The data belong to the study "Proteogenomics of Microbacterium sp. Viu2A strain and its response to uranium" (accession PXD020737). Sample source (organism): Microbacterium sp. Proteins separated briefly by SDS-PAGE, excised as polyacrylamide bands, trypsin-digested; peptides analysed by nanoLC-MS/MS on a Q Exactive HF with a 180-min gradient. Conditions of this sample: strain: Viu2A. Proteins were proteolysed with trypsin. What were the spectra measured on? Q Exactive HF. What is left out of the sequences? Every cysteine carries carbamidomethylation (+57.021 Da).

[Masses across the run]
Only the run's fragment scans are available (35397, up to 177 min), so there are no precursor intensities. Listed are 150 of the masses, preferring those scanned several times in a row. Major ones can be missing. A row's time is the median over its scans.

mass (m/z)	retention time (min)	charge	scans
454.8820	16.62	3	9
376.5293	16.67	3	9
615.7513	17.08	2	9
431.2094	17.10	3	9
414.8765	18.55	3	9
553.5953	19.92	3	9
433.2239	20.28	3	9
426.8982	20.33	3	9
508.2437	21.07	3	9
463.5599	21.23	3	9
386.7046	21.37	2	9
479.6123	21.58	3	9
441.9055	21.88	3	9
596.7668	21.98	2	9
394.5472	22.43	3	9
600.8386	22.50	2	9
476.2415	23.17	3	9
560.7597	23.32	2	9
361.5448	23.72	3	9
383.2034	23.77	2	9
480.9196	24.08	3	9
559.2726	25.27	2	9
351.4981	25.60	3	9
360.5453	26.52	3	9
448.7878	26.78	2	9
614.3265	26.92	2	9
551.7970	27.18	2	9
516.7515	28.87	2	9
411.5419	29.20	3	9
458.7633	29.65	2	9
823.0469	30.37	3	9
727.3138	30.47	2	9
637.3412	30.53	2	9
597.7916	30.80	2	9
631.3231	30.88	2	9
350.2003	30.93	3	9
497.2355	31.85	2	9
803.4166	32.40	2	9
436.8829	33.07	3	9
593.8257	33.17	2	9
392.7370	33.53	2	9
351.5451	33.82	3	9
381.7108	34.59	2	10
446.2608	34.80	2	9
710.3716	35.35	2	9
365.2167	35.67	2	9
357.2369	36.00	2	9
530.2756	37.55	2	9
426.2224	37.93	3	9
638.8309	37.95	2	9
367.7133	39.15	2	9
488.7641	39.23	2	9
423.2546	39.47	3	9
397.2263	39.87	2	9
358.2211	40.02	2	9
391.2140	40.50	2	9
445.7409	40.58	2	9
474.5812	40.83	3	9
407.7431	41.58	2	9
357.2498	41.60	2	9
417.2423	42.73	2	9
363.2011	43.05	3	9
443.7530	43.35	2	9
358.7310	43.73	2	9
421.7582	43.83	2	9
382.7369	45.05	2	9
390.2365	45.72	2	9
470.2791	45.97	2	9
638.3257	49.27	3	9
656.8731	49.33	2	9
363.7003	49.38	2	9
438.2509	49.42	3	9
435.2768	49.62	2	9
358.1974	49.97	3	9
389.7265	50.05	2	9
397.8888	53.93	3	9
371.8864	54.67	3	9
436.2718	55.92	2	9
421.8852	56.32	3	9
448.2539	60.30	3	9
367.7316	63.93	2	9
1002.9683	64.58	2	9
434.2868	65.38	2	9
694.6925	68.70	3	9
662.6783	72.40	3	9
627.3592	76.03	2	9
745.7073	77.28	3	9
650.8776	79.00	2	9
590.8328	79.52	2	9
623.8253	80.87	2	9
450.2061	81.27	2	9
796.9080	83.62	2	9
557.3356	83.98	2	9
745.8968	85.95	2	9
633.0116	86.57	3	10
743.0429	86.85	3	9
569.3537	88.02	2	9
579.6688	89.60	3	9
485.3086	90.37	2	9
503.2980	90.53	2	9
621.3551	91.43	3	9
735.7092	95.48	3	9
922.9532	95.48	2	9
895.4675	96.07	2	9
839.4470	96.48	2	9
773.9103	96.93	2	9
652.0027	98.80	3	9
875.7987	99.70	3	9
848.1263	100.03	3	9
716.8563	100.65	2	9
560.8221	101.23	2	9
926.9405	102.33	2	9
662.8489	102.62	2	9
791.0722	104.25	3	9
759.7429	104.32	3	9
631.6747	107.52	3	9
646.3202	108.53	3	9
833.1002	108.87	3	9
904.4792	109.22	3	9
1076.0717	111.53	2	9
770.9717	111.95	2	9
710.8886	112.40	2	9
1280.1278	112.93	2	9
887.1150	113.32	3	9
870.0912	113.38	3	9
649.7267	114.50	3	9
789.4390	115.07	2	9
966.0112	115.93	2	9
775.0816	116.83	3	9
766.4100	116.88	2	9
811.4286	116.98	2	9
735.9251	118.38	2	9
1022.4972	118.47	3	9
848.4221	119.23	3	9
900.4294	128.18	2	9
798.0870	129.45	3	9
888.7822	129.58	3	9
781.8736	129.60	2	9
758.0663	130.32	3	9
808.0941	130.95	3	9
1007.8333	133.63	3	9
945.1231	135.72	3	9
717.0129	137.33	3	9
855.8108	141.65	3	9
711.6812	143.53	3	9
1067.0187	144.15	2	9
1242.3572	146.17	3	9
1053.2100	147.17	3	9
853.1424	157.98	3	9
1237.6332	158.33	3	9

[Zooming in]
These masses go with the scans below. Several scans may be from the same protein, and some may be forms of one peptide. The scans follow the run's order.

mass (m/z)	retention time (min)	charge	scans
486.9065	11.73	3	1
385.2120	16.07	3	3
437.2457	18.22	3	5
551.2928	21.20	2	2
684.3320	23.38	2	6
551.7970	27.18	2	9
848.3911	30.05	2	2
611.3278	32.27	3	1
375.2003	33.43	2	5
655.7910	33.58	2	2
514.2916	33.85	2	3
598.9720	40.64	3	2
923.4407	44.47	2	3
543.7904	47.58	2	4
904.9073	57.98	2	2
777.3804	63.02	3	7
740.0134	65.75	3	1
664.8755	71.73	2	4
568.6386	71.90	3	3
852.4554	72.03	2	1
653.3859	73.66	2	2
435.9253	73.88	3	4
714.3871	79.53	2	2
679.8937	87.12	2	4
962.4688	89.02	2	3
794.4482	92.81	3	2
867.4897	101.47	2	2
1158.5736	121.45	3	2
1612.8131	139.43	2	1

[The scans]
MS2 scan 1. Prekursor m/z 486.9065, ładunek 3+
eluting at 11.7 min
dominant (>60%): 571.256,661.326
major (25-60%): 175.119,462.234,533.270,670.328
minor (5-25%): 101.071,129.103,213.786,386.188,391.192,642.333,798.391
Annotation: 101.071 is Q immonium; 175.119 is y1; 386.188 is y7-H2O(2+); 391.192 is y3; 462.234 is y4; 533.270 is y5; 571.256 is b5; 642.333 is a6; 661.326 is y6; 670.328 is b6; 798.391 is b7
Sequences that fit:
1. NDRGQVQQAATDR, confident

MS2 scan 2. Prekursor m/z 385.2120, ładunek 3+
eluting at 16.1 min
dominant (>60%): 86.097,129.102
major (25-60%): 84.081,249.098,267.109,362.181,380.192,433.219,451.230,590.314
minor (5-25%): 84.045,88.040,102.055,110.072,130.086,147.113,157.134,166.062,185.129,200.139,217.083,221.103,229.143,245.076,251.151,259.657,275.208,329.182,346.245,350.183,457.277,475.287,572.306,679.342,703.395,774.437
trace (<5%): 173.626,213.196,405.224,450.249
Annotation: 84.045 is E-H2O immonium; 84.081 is K-NH3 immonium; 86.097 is L/I immonium; 88.040 is D immonium; 102.055 is a1; 110.072 is H immonium; 129.102 is y1-H2O; 130.086 is y1-NH3; 147.113 is y1; 157.134 is int. LA-CO; 173.626 is y3(2+); 185.129 is int. LA; 200.139 is int. AK; 217.083 is int. DE-CO; 229.143 is y4-H2O(2+); 245.076 is int. DE; 249.098 is b2-H2O; 251.151 is int. HL; 267.109 is b2; 275.208 is y2; 329.182 is int. EAK; 346.245 is y3; 362.181 is b3-H2O; 380.192 is b3; 433.219 is b4-H2O; 451.230 is b4; 457.277 is y4-H2O; 475.287 is y4; 572.306 is y5-H2O; 590.314 is y5; 679.342 is b6; 703.395 is y6; 774.437 is y7
Sequences that fit:
1. EHLAIDEAKK, confident

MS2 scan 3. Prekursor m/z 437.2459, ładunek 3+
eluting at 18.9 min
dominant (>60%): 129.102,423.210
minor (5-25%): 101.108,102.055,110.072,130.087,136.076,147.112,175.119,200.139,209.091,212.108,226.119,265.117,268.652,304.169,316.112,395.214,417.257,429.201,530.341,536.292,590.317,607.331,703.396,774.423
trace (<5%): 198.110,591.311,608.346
Against scan 2, this peptide measures about 156.10 Da heavier. Recurring here: that scan's y1, y5, y6 and y7. Moved by the same mass: scan 2's b2 to 423.210 (b3 here), b3 to 536.292 (b4 here), b4 to 607.331 (b5 here).
Annotation: 101.108 is K immonium; 102.055 is E immonium; 110.072 is H immonium; 129.102 is y1-H2O; 130.087 is y1-NH3; 147.112 is y1; 200.139 is int. AK; 212.108 is b3(2+); 268.652 is b4(2+); 304.169 is b5(2+); 316.112 is int. DEA; 395.214 is a3; 423.210 is b3; 536.292 is b4; 590.317 is y5; 607.331 is b5; 703.396 is y6; 774.423 is y7
Sequences that fit:
1. REHLAIDEAKK, confident

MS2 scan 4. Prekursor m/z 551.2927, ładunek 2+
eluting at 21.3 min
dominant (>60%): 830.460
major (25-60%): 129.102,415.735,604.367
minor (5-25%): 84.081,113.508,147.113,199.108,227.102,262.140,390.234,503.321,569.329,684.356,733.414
Annotation: 84.081 is K-NH3 immonium; 129.102 is y1-H2O; 147.113 is y1; 199.108 is int. PE-CO; 227.102 is int. PE; 262.140 is y2; 390.234 is y3; 415.735 is y7(2+); 503.321 is y4; 569.329 is int. PETLK; 604.367 is y5; 684.356 is int. PETLKD; 733.414 is y6; 830.460 is y7
Sequences that fit:
1. GDVPETLKDK, confident

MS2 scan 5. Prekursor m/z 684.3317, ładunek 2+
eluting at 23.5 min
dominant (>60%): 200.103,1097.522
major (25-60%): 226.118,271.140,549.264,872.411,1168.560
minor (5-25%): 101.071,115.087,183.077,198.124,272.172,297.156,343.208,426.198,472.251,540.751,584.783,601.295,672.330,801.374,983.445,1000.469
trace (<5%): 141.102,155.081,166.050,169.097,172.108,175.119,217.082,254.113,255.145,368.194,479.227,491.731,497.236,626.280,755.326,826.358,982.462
Annotation: 101.071 is Q immonium; 141.102 is int. AP-CO; 169.097 is int. AP; 172.108 is a2; 175.119 is y1; 183.077 is b2-NH3; 198.124 is int. PQ-CO; 200.103 is b2; 226.118 is int. PQ; 254.113 is b3-NH3; 255.145 is y2-NH3; 271.140 is b3; 272.172 is y2; 297.156 is int. QAP; 343.208 is y3; 368.194 is b4; 426.198 is int. PQAE; 472.251 is y4; 479.227 is b5-NH3; 491.731 is y9-H2O(2+); 497.236 is int. PQAEA; 540.751 is y10-NH3(2+); 549.264 is y10(2+); 584.783 is y11(2+); 601.295 is y5; 626.280 is int. PQAEAE; 672.330 is y6; 801.374 is y7; 872.411 is y8; 982.462 is y9-H2O; 983.445 is y9-NH3; 1000.469 is y9; 1097.522 is y10; 1168.560 is y11
Sequences that fit:
1. AQAPQAEAEEAPR, confident

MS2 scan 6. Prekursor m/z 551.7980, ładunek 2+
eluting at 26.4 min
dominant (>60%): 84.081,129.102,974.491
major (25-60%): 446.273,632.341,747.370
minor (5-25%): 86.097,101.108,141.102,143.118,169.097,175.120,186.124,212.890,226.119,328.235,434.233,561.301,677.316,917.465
Annotation: 84.081 is K-NH3 immonium; 86.097 is L/I immonium; 101.108 is a1; 169.097 is b2-NH3; 175.120 is y1; 186.124 is b2; 226.119 is b3-NH3; 446.273 is y4; 561.301 is y5; 632.341 is y6; 747.370 is y7; 917.465 is y9; 974.491 is y10
Sequences that fit:
1. KGGIDADGLTR, confident

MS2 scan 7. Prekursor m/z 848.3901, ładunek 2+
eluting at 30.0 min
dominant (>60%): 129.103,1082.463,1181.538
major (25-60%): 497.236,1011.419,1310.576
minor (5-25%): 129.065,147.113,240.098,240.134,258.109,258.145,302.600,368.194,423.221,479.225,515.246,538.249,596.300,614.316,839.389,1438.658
Annotation: 129.103 is y1-H2O; 147.113 is y1; 240.098 is b2-H2O; 258.109 is b2; 258.145 is y2-H2O; 368.194 is b3-H2O; 423.221 is y3; 497.236 is b4-H2O; 515.246 is b4; 538.249 is y4; 596.300 is b5-H2O; 614.316 is b5; 839.389 is p-H2O(2+); 1011.419 is y8; 1082.463 is y9; 1181.538 is y10; 1310.576 is y11; 1438.658 is y12
Sequences that fit:
1. EQKEVASEEQDFEK, confident

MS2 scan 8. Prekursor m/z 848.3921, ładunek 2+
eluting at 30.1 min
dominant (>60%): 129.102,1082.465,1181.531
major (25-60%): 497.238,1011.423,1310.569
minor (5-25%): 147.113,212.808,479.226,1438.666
Same precursor as scan 7 and at about the same time. Shared peaks include that scan's y1, y8, y9, y10, y11 and y12.
Annotation: 129.102 is y1-H2O; 147.113 is y1; 497.238 is b4-H2O; 1011.423 is y8; 1082.465 is y9; 1181.531 is y10; 1310.569 is y11; 1438.666 is y12
Sequences that fit:
1. EQKEVASEEQDFEK, fairly confident

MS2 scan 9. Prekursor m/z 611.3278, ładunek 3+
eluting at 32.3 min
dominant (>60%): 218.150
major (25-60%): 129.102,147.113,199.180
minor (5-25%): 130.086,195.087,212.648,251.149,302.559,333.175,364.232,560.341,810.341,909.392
Annotation: 129.102 is y1-H2O; 130.086 is y1-NH3; 147.113 is y1; 195.087 is int. HG; 199.180 is a2; 218.150 is y2; 251.149 is int. LH; 333.175 is y3; 364.232 is b3; 560.341 is y5
Sequences that fit:
1. ILHGELNSGDHVKVDAK, fairly confident

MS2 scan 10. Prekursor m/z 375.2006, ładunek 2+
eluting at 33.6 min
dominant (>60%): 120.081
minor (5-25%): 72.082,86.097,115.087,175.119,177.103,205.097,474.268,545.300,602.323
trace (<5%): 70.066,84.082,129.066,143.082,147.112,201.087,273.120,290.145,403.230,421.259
Annotation: 86.097 is L/I immonium; 115.087 is int. AA-CO; 120.081 is F immonium; 129.066 is int. GA; 143.082 is int. AA; 177.103 is a2; 205.097 is b2; 273.120 is y2-NH3; 290.145 is y2; 403.230 is y3; 474.268 is y4; 545.300 is y5; 602.323 is y6
Sequences that fit:
1. FGAALRD, leaning
2. FGAAIRD, doubtful
Leucine and isoleucine cannot be told apart here.

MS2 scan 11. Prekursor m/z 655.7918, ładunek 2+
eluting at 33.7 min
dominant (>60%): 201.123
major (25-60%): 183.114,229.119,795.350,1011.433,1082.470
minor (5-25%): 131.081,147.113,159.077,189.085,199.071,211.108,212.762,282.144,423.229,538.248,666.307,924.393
Relative to scan 7, the neutral mass is about 385.20 Da lighter. Recurring here: scan 7's y1, y3, y4, y8 and y9. Moved by the same mass: scan 7's b5 to 229.119 (b2 here).
Annotation: 131.081 is int. AS-CO; 147.113 is y1; 159.077 is int. AS; 201.123 is a2; 211.108 is b2-H2O; 229.119 is b2; 282.144 is b3-H2O; 423.229 is y3; 538.248 is y4; 666.307 is y5; 795.350 is y6; 924.393 is y7; 1011.433 is y8; 1082.470 is y9
Sequences that fit:
1. EVASEEQDFEK, confident

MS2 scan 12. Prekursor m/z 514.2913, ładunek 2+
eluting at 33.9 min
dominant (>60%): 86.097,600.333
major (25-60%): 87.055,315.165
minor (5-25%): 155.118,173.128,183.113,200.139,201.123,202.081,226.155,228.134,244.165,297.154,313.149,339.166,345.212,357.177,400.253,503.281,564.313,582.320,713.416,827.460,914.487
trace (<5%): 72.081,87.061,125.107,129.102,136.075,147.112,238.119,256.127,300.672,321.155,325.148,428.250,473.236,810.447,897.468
Annotation: 86.097 is L/I immonium; 87.055 is N immonium; 129.102 is y1-H2O; 147.112 is y1; 173.128 is a2; 183.113 is b2-H2O; 200.139 is int. NL-CO; 201.123 is b2; 202.081 is int. SN; 226.155 is y2-H2O; 228.134 is int. NL; 238.119 is int. PGT-H2O; 244.165 is y2; 256.127 is int. PGT; 297.154 is b3-H2O; 300.672 is y6(2+); 315.165 is b3; 345.212 is y3; 357.177 is int. PGTT; 400.253 is a4; 428.250 is b4; 503.281 is y5; 564.313 is b6-H2O; 582.320 is b6; 600.333 is y6; 713.416 is y7; 827.460 is y8; 897.468 is y9-NH3; 914.487 is y9
Sequences that fit:
1. LSNLPGTTPK, confident

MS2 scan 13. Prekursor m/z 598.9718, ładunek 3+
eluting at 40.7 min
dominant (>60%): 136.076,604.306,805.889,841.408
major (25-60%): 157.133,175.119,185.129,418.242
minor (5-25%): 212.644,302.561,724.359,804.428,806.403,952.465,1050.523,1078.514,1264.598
Annotation: 136.076 is Y immonium; 157.133 is a2; 175.119 is y1; 185.129 is b2; 418.242 is y4; 604.306 is y6; 724.359 is y13(2+); 804.428 is y8; 805.889 is y14(2+); 841.408 is y15(2+); 1050.523 is a9; 1078.514 is b9
Sequences that fit:
1. IAYQTREESLGEAATR, confident

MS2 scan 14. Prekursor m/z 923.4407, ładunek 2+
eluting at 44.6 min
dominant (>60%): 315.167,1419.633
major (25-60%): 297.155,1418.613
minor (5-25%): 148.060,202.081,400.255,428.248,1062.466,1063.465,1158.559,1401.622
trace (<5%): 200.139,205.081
Against scan 12, this peptide measures about 818.30 Da heavier. Recurring here: scan 12's b3 and b4. Shifted by that mass: that scan's y2 to 1062.466 (y10 here), y6 to 1418.613 (y14 here).
Annotation: 148.060 is y1; 202.081 is int. SN; 205.081 is y2; 297.155 is b3-H2O; 315.167 is b3; 400.255 is a4; 428.248 is b4; 1062.466 is y10; 1401.622 is y14-NH3; 1418.613 is y14
Sequences that fit:
1. LSNLPGTTPKTDTEEGGE, fairly confident

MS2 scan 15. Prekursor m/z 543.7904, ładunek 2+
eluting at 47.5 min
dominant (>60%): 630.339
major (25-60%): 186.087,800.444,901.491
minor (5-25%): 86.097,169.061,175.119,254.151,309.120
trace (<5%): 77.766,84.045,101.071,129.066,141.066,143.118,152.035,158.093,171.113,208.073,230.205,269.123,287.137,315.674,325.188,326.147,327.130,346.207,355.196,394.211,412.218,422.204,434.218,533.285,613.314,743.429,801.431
Annotation: 84.045 is Q-NH3 immonium; 86.097 is L/I immonium; 101.071 is Q immonium; 143.118 is int. GL-CO; 158.093 is a2; 169.061 is b2-NH3; 171.113 is int. GL; 175.119 is y1; 186.087 is b2; 269.123 is b3-H2O; 287.137 is b3; 315.674 is y5(2+); 325.188 is int. PVQ; 326.147 is b4-H2O; 327.130 is b4-NH3; 434.218 is y3; 533.285 is y4; 613.314 is y5-NH3; 630.339 is y5; 743.429 is y6; 800.444 is y7; 901.491 is y8
Sequences that fit:
1. GQTGLPVQMR, confident

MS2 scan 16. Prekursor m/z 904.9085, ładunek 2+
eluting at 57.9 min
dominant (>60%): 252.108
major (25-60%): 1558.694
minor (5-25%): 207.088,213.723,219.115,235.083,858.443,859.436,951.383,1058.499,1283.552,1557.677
Annotation: 235.083 is b2-NH3; 252.108 is b2; 858.443 is y7; 951.383 is b9; 1058.499 is y9; 1557.677 is y14
Sequences that fit:
1. HNPETGDAEPLADWEK, tentative

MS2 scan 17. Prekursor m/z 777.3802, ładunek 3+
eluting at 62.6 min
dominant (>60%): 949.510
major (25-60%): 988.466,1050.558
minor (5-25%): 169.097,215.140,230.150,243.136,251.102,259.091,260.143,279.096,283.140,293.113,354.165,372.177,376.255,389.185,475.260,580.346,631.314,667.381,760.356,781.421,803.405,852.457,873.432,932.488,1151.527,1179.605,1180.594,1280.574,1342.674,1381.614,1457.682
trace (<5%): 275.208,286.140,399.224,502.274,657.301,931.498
Annotation: 169.097 is int. PA; 215.140 is int. EL-CO; 230.150 is int. TK; 243.136 is int. EL; 251.102 is int. DY-CO; 259.091 is int. EE; 260.143 is b2; 275.208 is y2; 279.096 is int. DY; 283.140 is int. PAN; 293.113 is int. YE; 354.165 is int. ELE-H2O; 372.177 is int. ELE; 376.255 is y3; 389.185 is b3; 475.260 is y9(2+); 502.274 is b4; 580.346 is y5; 631.314 is b5; 667.381 is y6; 760.356 is b6; 781.421 is y7; 852.457 is y8; 873.432 is b7; 931.498 is y9-H2O; 932.488 is y9-NH3; 949.510 is y9; 988.466 is b8; 1050.558 is y10; 1151.527 is b9; 1179.605 is y11; 1280.574 is b10; 1342.674 is y12; 1381.614 is b11; 1457.682 is y13
Sequences that fit:
1. MKELEELDYETPANSGFTKK, confident

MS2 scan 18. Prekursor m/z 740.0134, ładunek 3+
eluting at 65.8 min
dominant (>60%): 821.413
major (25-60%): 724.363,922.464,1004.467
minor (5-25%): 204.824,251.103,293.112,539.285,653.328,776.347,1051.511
Annotation: 293.112 is int. YE; 539.285 is y5; 653.328 is y6; 724.363 is y7; 776.347 is b6; 821.413 is y8; 922.464 is y9; 1004.467 is b8; 1051.511 is y10
Sequences that fit:
1. M[Oxidation]KELEELDYETPANSGFTK, fairly confident

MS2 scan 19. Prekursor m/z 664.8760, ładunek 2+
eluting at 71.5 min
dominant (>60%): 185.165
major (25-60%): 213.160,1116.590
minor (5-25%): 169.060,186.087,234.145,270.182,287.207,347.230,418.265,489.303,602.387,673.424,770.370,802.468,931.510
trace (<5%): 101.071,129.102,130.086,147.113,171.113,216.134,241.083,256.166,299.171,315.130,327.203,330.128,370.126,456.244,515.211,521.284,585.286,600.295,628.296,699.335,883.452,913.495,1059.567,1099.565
Annotation: 101.071 is Q immonium; 129.102 is y1-H2O; 130.086 is y1-NH3; 147.113 is y1; 171.113 is int. IG; 185.165 is a2; 186.087 is int. GQ; 213.160 is b2; 216.134 is y2-H2O; 234.145 is y2; 256.166 is int. AIA; 270.182 is b3; 299.171 is int. IGQ; 315.130 is int. GQE; 327.203 is int. AIAA; 330.128 is int. EEA; 347.230 is y3; 418.265 is y4; 489.303 is y5; 521.284 is y10-H2O(2+); 602.387 is y6; 673.424 is y7; 802.468 is y8; 913.495 is y9-H2O; 931.510 is y9; 1059.567 is y10; 1099.565 is y11-NH3; 1116.590 is y11
Sequences that fit:
1. VIGQEEAIAALSK, confident

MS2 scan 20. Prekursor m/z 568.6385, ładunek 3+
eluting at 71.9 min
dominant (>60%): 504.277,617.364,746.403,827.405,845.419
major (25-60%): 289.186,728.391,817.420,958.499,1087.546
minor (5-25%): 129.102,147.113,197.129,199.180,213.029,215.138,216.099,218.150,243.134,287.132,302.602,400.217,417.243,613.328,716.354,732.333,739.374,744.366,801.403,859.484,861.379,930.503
Annotation: 129.102 is y1-H2O; 147.113 is y1; 197.129 is int. TI-H2O; 199.180 is a2; 215.138 is int. TI; 216.099 is int. SQ; 218.150 is y2; 243.134 is int. IE; 287.132 is int. SQA; 289.186 is y3; 400.217 is y4-NH3; 417.243 is y4; 504.277 is y5; 613.328 is b5; 617.364 is y6; 728.391 is y7-H2O; 739.374 is y13(2+); 744.366 is b6; 746.403 is y7; 817.420 is a7; 827.405 is b7-H2O; 845.419 is b7; 859.484 is y8; 930.503 is a8; 958.499 is b8; 1087.546 is b9
Sequences that fit:
1. LLDRDMTIELSQAAK, confident

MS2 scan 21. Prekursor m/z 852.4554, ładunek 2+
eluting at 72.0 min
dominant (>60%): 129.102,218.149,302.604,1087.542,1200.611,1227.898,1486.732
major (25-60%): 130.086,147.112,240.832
The same neutral mass as scan 20, in a different charge state and at about the same time. Recurring here: scan 20's b9, y1 and y2.
Annotation: 129.102 is y1-H2O; 130.086 is y1-NH3; 147.112 is y1; 218.149 is y2; 1087.542 is b9; 1200.611 is b10; 1486.732 is b13
Sequences that fit:
1. LLDRDMTIELSQAAK, fairly confident

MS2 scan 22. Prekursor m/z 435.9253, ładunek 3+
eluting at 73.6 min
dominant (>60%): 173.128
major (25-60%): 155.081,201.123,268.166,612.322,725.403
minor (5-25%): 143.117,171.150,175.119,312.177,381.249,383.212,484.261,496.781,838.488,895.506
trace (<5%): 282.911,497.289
Annotation: 155.081 is int. PG; 173.128 is a2; 175.119 is y1; 201.123 is b2; 268.166 is int. IPG; 312.177 is y2; 381.249 is int. LIPG; 383.212 is y3; 484.261 is y4; 496.781 is y9(2+); 612.322 is y5; 725.403 is y6; 838.488 is y7; 895.506 is y8
Sequences that fit:
1. SLIPGLLQTAHR, confident

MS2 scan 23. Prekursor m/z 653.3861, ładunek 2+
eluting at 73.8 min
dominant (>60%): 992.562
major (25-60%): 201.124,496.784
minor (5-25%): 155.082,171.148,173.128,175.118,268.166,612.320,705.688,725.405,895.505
The same neutral mass as scan 22, in a different charge state and at about the same time. Shared peaks include that scan's b2, y1, y5, y6, y8 and y9(2+).
Annotation: 155.082 is int. PG; 173.128 is a2; 175.118 is y1; 201.124 is b2; 268.166 is int. IPG; 496.784 is y9(2+); 612.320 is y5; 725.405 is y6; 895.505 is y8; 992.562 is y9
Sequences that fit:
1. SLIPGLLQTAHR, confident

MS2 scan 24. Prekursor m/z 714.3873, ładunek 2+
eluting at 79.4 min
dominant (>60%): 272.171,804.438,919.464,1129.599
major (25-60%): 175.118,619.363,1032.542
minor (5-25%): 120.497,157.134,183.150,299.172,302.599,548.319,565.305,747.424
Annotation: 157.134 is a2; 175.118 is y1; 299.172 is b3; 548.319 is y4; 565.305 is y10(2+); 619.363 is y5; 804.438 is y7; 919.464 is y8; 1032.542 is y9; 1129.599 is y10
Sequences that fit:
1. LANPLDGQAPYLR, confident

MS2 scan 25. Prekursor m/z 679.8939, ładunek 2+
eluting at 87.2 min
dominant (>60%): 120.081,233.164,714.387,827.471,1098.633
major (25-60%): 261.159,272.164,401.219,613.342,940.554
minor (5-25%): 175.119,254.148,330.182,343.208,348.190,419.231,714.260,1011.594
Annotation: 120.081 is F immonium; 175.119 is y1; 233.164 is a2; 261.159 is b2; 330.182 is b3-H2O; 343.208 is y3; 348.190 is b3; 401.219 is b4-H2O; 419.231 is b4; 613.342 is y6; 714.387 is y7; 827.471 is y8; 940.554 is y9; 1011.594 is y10; 1098.633 is y11
Sequences that fit:
1. FISALLTGNVAPR, confident

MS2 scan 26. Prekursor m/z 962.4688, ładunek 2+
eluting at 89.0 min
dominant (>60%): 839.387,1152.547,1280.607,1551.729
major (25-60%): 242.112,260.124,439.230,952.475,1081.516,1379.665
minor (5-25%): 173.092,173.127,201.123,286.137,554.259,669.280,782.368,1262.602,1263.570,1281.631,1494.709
Annotation: 173.092 is b2; 173.127 is int. SI-CO; 201.123 is int. SI; 242.112 is b3-H2O; 260.124 is b3; 439.230 is y3; 554.259 is y4; 669.280 is y5; 782.368 is y6; 839.387 is y7; 952.475 is y8; 1081.516 is y9; 1152.547 is y10; 1262.602 is y11-H2O; 1263.570 is y11-NH3; 1280.607 is y11; 1379.665 is y12; 1494.709 is y13; 1551.729 is y14
Sequences that fit:
1. TASIGDVQAEIGIDDYTR, confident

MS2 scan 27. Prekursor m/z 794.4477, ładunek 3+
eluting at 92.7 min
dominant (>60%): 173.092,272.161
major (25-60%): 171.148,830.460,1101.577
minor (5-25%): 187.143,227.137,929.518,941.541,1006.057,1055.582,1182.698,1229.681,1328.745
Annotation: 173.092 is b2; 272.161 is b3; 830.460 is y7; 929.518 is y8; 941.541 is y18(2+); 1006.057 is y19(2+); 1055.582 is y20(2+); 1101.577 is y10; 1229.681 is y11; 1328.745 is y12
Sequences that fit:
1. TAVVEGLAQAIVKGDVPETLKDK, fairly confident

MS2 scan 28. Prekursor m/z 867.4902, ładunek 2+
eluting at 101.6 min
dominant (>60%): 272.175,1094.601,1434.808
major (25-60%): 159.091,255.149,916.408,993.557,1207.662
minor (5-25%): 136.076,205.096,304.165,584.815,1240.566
Annotation: 159.091 is W immonium; 272.175 is a2; 993.557 is y8; 1094.601 is y9; 1207.662 is y10; 1434.808 is y13
Sequences that fit:
1. WLGGLLTNFQTISKR, fairly confident

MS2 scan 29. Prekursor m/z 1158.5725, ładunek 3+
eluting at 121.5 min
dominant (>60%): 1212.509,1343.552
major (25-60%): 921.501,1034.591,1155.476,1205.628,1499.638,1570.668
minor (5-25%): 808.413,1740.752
Annotation: 808.413 is b7; 921.501 is b8; 1034.591 is b9; 1155.476 is y11; 1212.509 is y12; 1343.552 is y13; 1499.638 is y15; 1570.668 is y16
Sequences that fit:
1. TLHVEDLLITDESGPIGLAGVMGGGTTEMSDTTR, tentative

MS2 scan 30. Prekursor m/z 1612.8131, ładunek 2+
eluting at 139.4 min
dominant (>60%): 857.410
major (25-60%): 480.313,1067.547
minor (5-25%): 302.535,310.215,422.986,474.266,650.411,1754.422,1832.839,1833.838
Annotation: 474.266 is y4; 480.313 is b5; 857.410 is y8; 1067.547 is y10; 1832.839 is y16; 1833.838 is y16 13C
Sequences that fit:
1. LGIPVIGILDTNADPDDFQYPIPGNDDAIR, tentative

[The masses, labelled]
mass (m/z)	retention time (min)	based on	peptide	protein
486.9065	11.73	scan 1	NDRGQVQQAATDR	secA
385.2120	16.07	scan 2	EHLAIDEAKK	rpsB
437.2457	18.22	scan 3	REHLAIDEAKK	rpsB
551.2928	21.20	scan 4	GDVPETLKDK	ATP-dependent Clp protease ATP-binding protein (A0A4Y4BBA9)
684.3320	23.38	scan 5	AQAPQAEAEEAPR	secA
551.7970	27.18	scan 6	KGGIDADGLTR	secA
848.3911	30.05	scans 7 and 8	EQKEVASEEQDFEK	ATP-dependent Clp protease ATP-binding protein (A0A4Y4BBA9)
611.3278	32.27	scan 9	ILHGELNSGDHVKVDAK	ATP-dependent Clp protease ATP-binding protein (A0A4Y4BBA9)
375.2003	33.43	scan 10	FGAALRD (I or L uncertain)	pheT
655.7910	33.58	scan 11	EVASEEQDFEK	ATP-dependent Clp protease ATP-binding protein (A0A4Y4BBA9)
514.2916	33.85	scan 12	LSNLPGTTPK	coxB
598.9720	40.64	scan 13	IAYQTREESLGEAATR	secA
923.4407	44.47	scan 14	LSNLPGTTPKTDTEEGGE	coxB
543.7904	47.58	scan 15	GQTGLPVQMR	coxB
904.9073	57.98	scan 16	HNPETGDAEPLADWEK (uncertain)	rpsB, if the peptide is right
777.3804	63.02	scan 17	MKELEELDYETPANSGFTKK	rpsB
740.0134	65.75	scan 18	M[Oxidation]KELEELDYETPANSGFTK	rpsB
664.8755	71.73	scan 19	VIGQEEAIAALSK	ATP-dependent Clp protease ATP-binding protein (A0A4Y4BBA9)
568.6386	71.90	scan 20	LLDRDMTIELSQAAK	ATP-dependent Clp protease ATP-binding protein (A0A4Y4BBA9)
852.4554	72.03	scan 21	LLDRDMTIELSQAAK	ATP-dependent Clp protease ATP-binding protein (A0A4Y4BBA9)
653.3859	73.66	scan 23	SLIPGLLQTAHR	pheT
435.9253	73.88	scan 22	SLIPGLLQTAHR	pheT
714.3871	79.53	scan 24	LANPLDGQAPYLR	pheT
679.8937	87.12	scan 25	FISALLTGNVAPR	pheT
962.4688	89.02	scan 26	TASIGDVQAEIGIDDYTR	leuD
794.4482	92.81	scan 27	TAVVEGLAQAIVKGDVPETLKDK	ATP-dependent Clp protease ATP-binding protein (A0A4Y4BBA9)
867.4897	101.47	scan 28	WLGGLLTNFQTISKR	rpsB
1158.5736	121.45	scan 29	TLHVEDLLITDESGPIGLAGVMGGGTTEMSDTTR (uncertain)	pheT, if the peptide is right
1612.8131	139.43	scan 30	LGIPVIGILDTNADPDDFQYPIPGNDDAIR (uncertain)	rpsB, if the peptide is right

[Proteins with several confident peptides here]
- Scans 1, 5, 6 and 13: 4 peptides of Protein translocase subunit SecA (secA, A0AAJ5V9M0, Microbacterium maritypicum). These scans cover residues 727-737, 745-760, 873-885 and 893-905 of its 933 residues.
- Scans 2, 3, 17, 18 and 28: 5 peptides of 30S ribosomal protein S2 (rpsB, A0ACD4B1K3, Microbacterium maritypicum). These scans cover residues 96-110, 114-133 and 169-179 of its 316 residues. Scans 16 and 30 may belong here too.
- Scans 4, 7, 8, 9, 11, 19, 20, 21 and 27: 7 peptides of ATP-dependent Clp protease ATP-binding protein (F6W70_02015, A0A4Y4BBA9, Microbacterium maritypicum). These scans cover residues 223-245, 433-446, 518-530, 742-756 and 789-805 of its 844 residues.
- Scans 10, 22, 23, 24 and 25: 4 peptides of Phenylalanine--tRNA ligase beta subunit (pheT, A0AAD3X3G0, Microbacterium maritypicum). These scans cover residues 551-563, 565-576, 632-644 and 830-836 of its 836 residues. Scan 29 may belong here too.
- Scans 12, 14 and 15: 3 peptides of Cytochrome c oxidase subunit II (coxB, A0ACD4B9L5, Microbacterium maritypicum). These scans cover residues 85-94 and 283-300 of its 300 residues.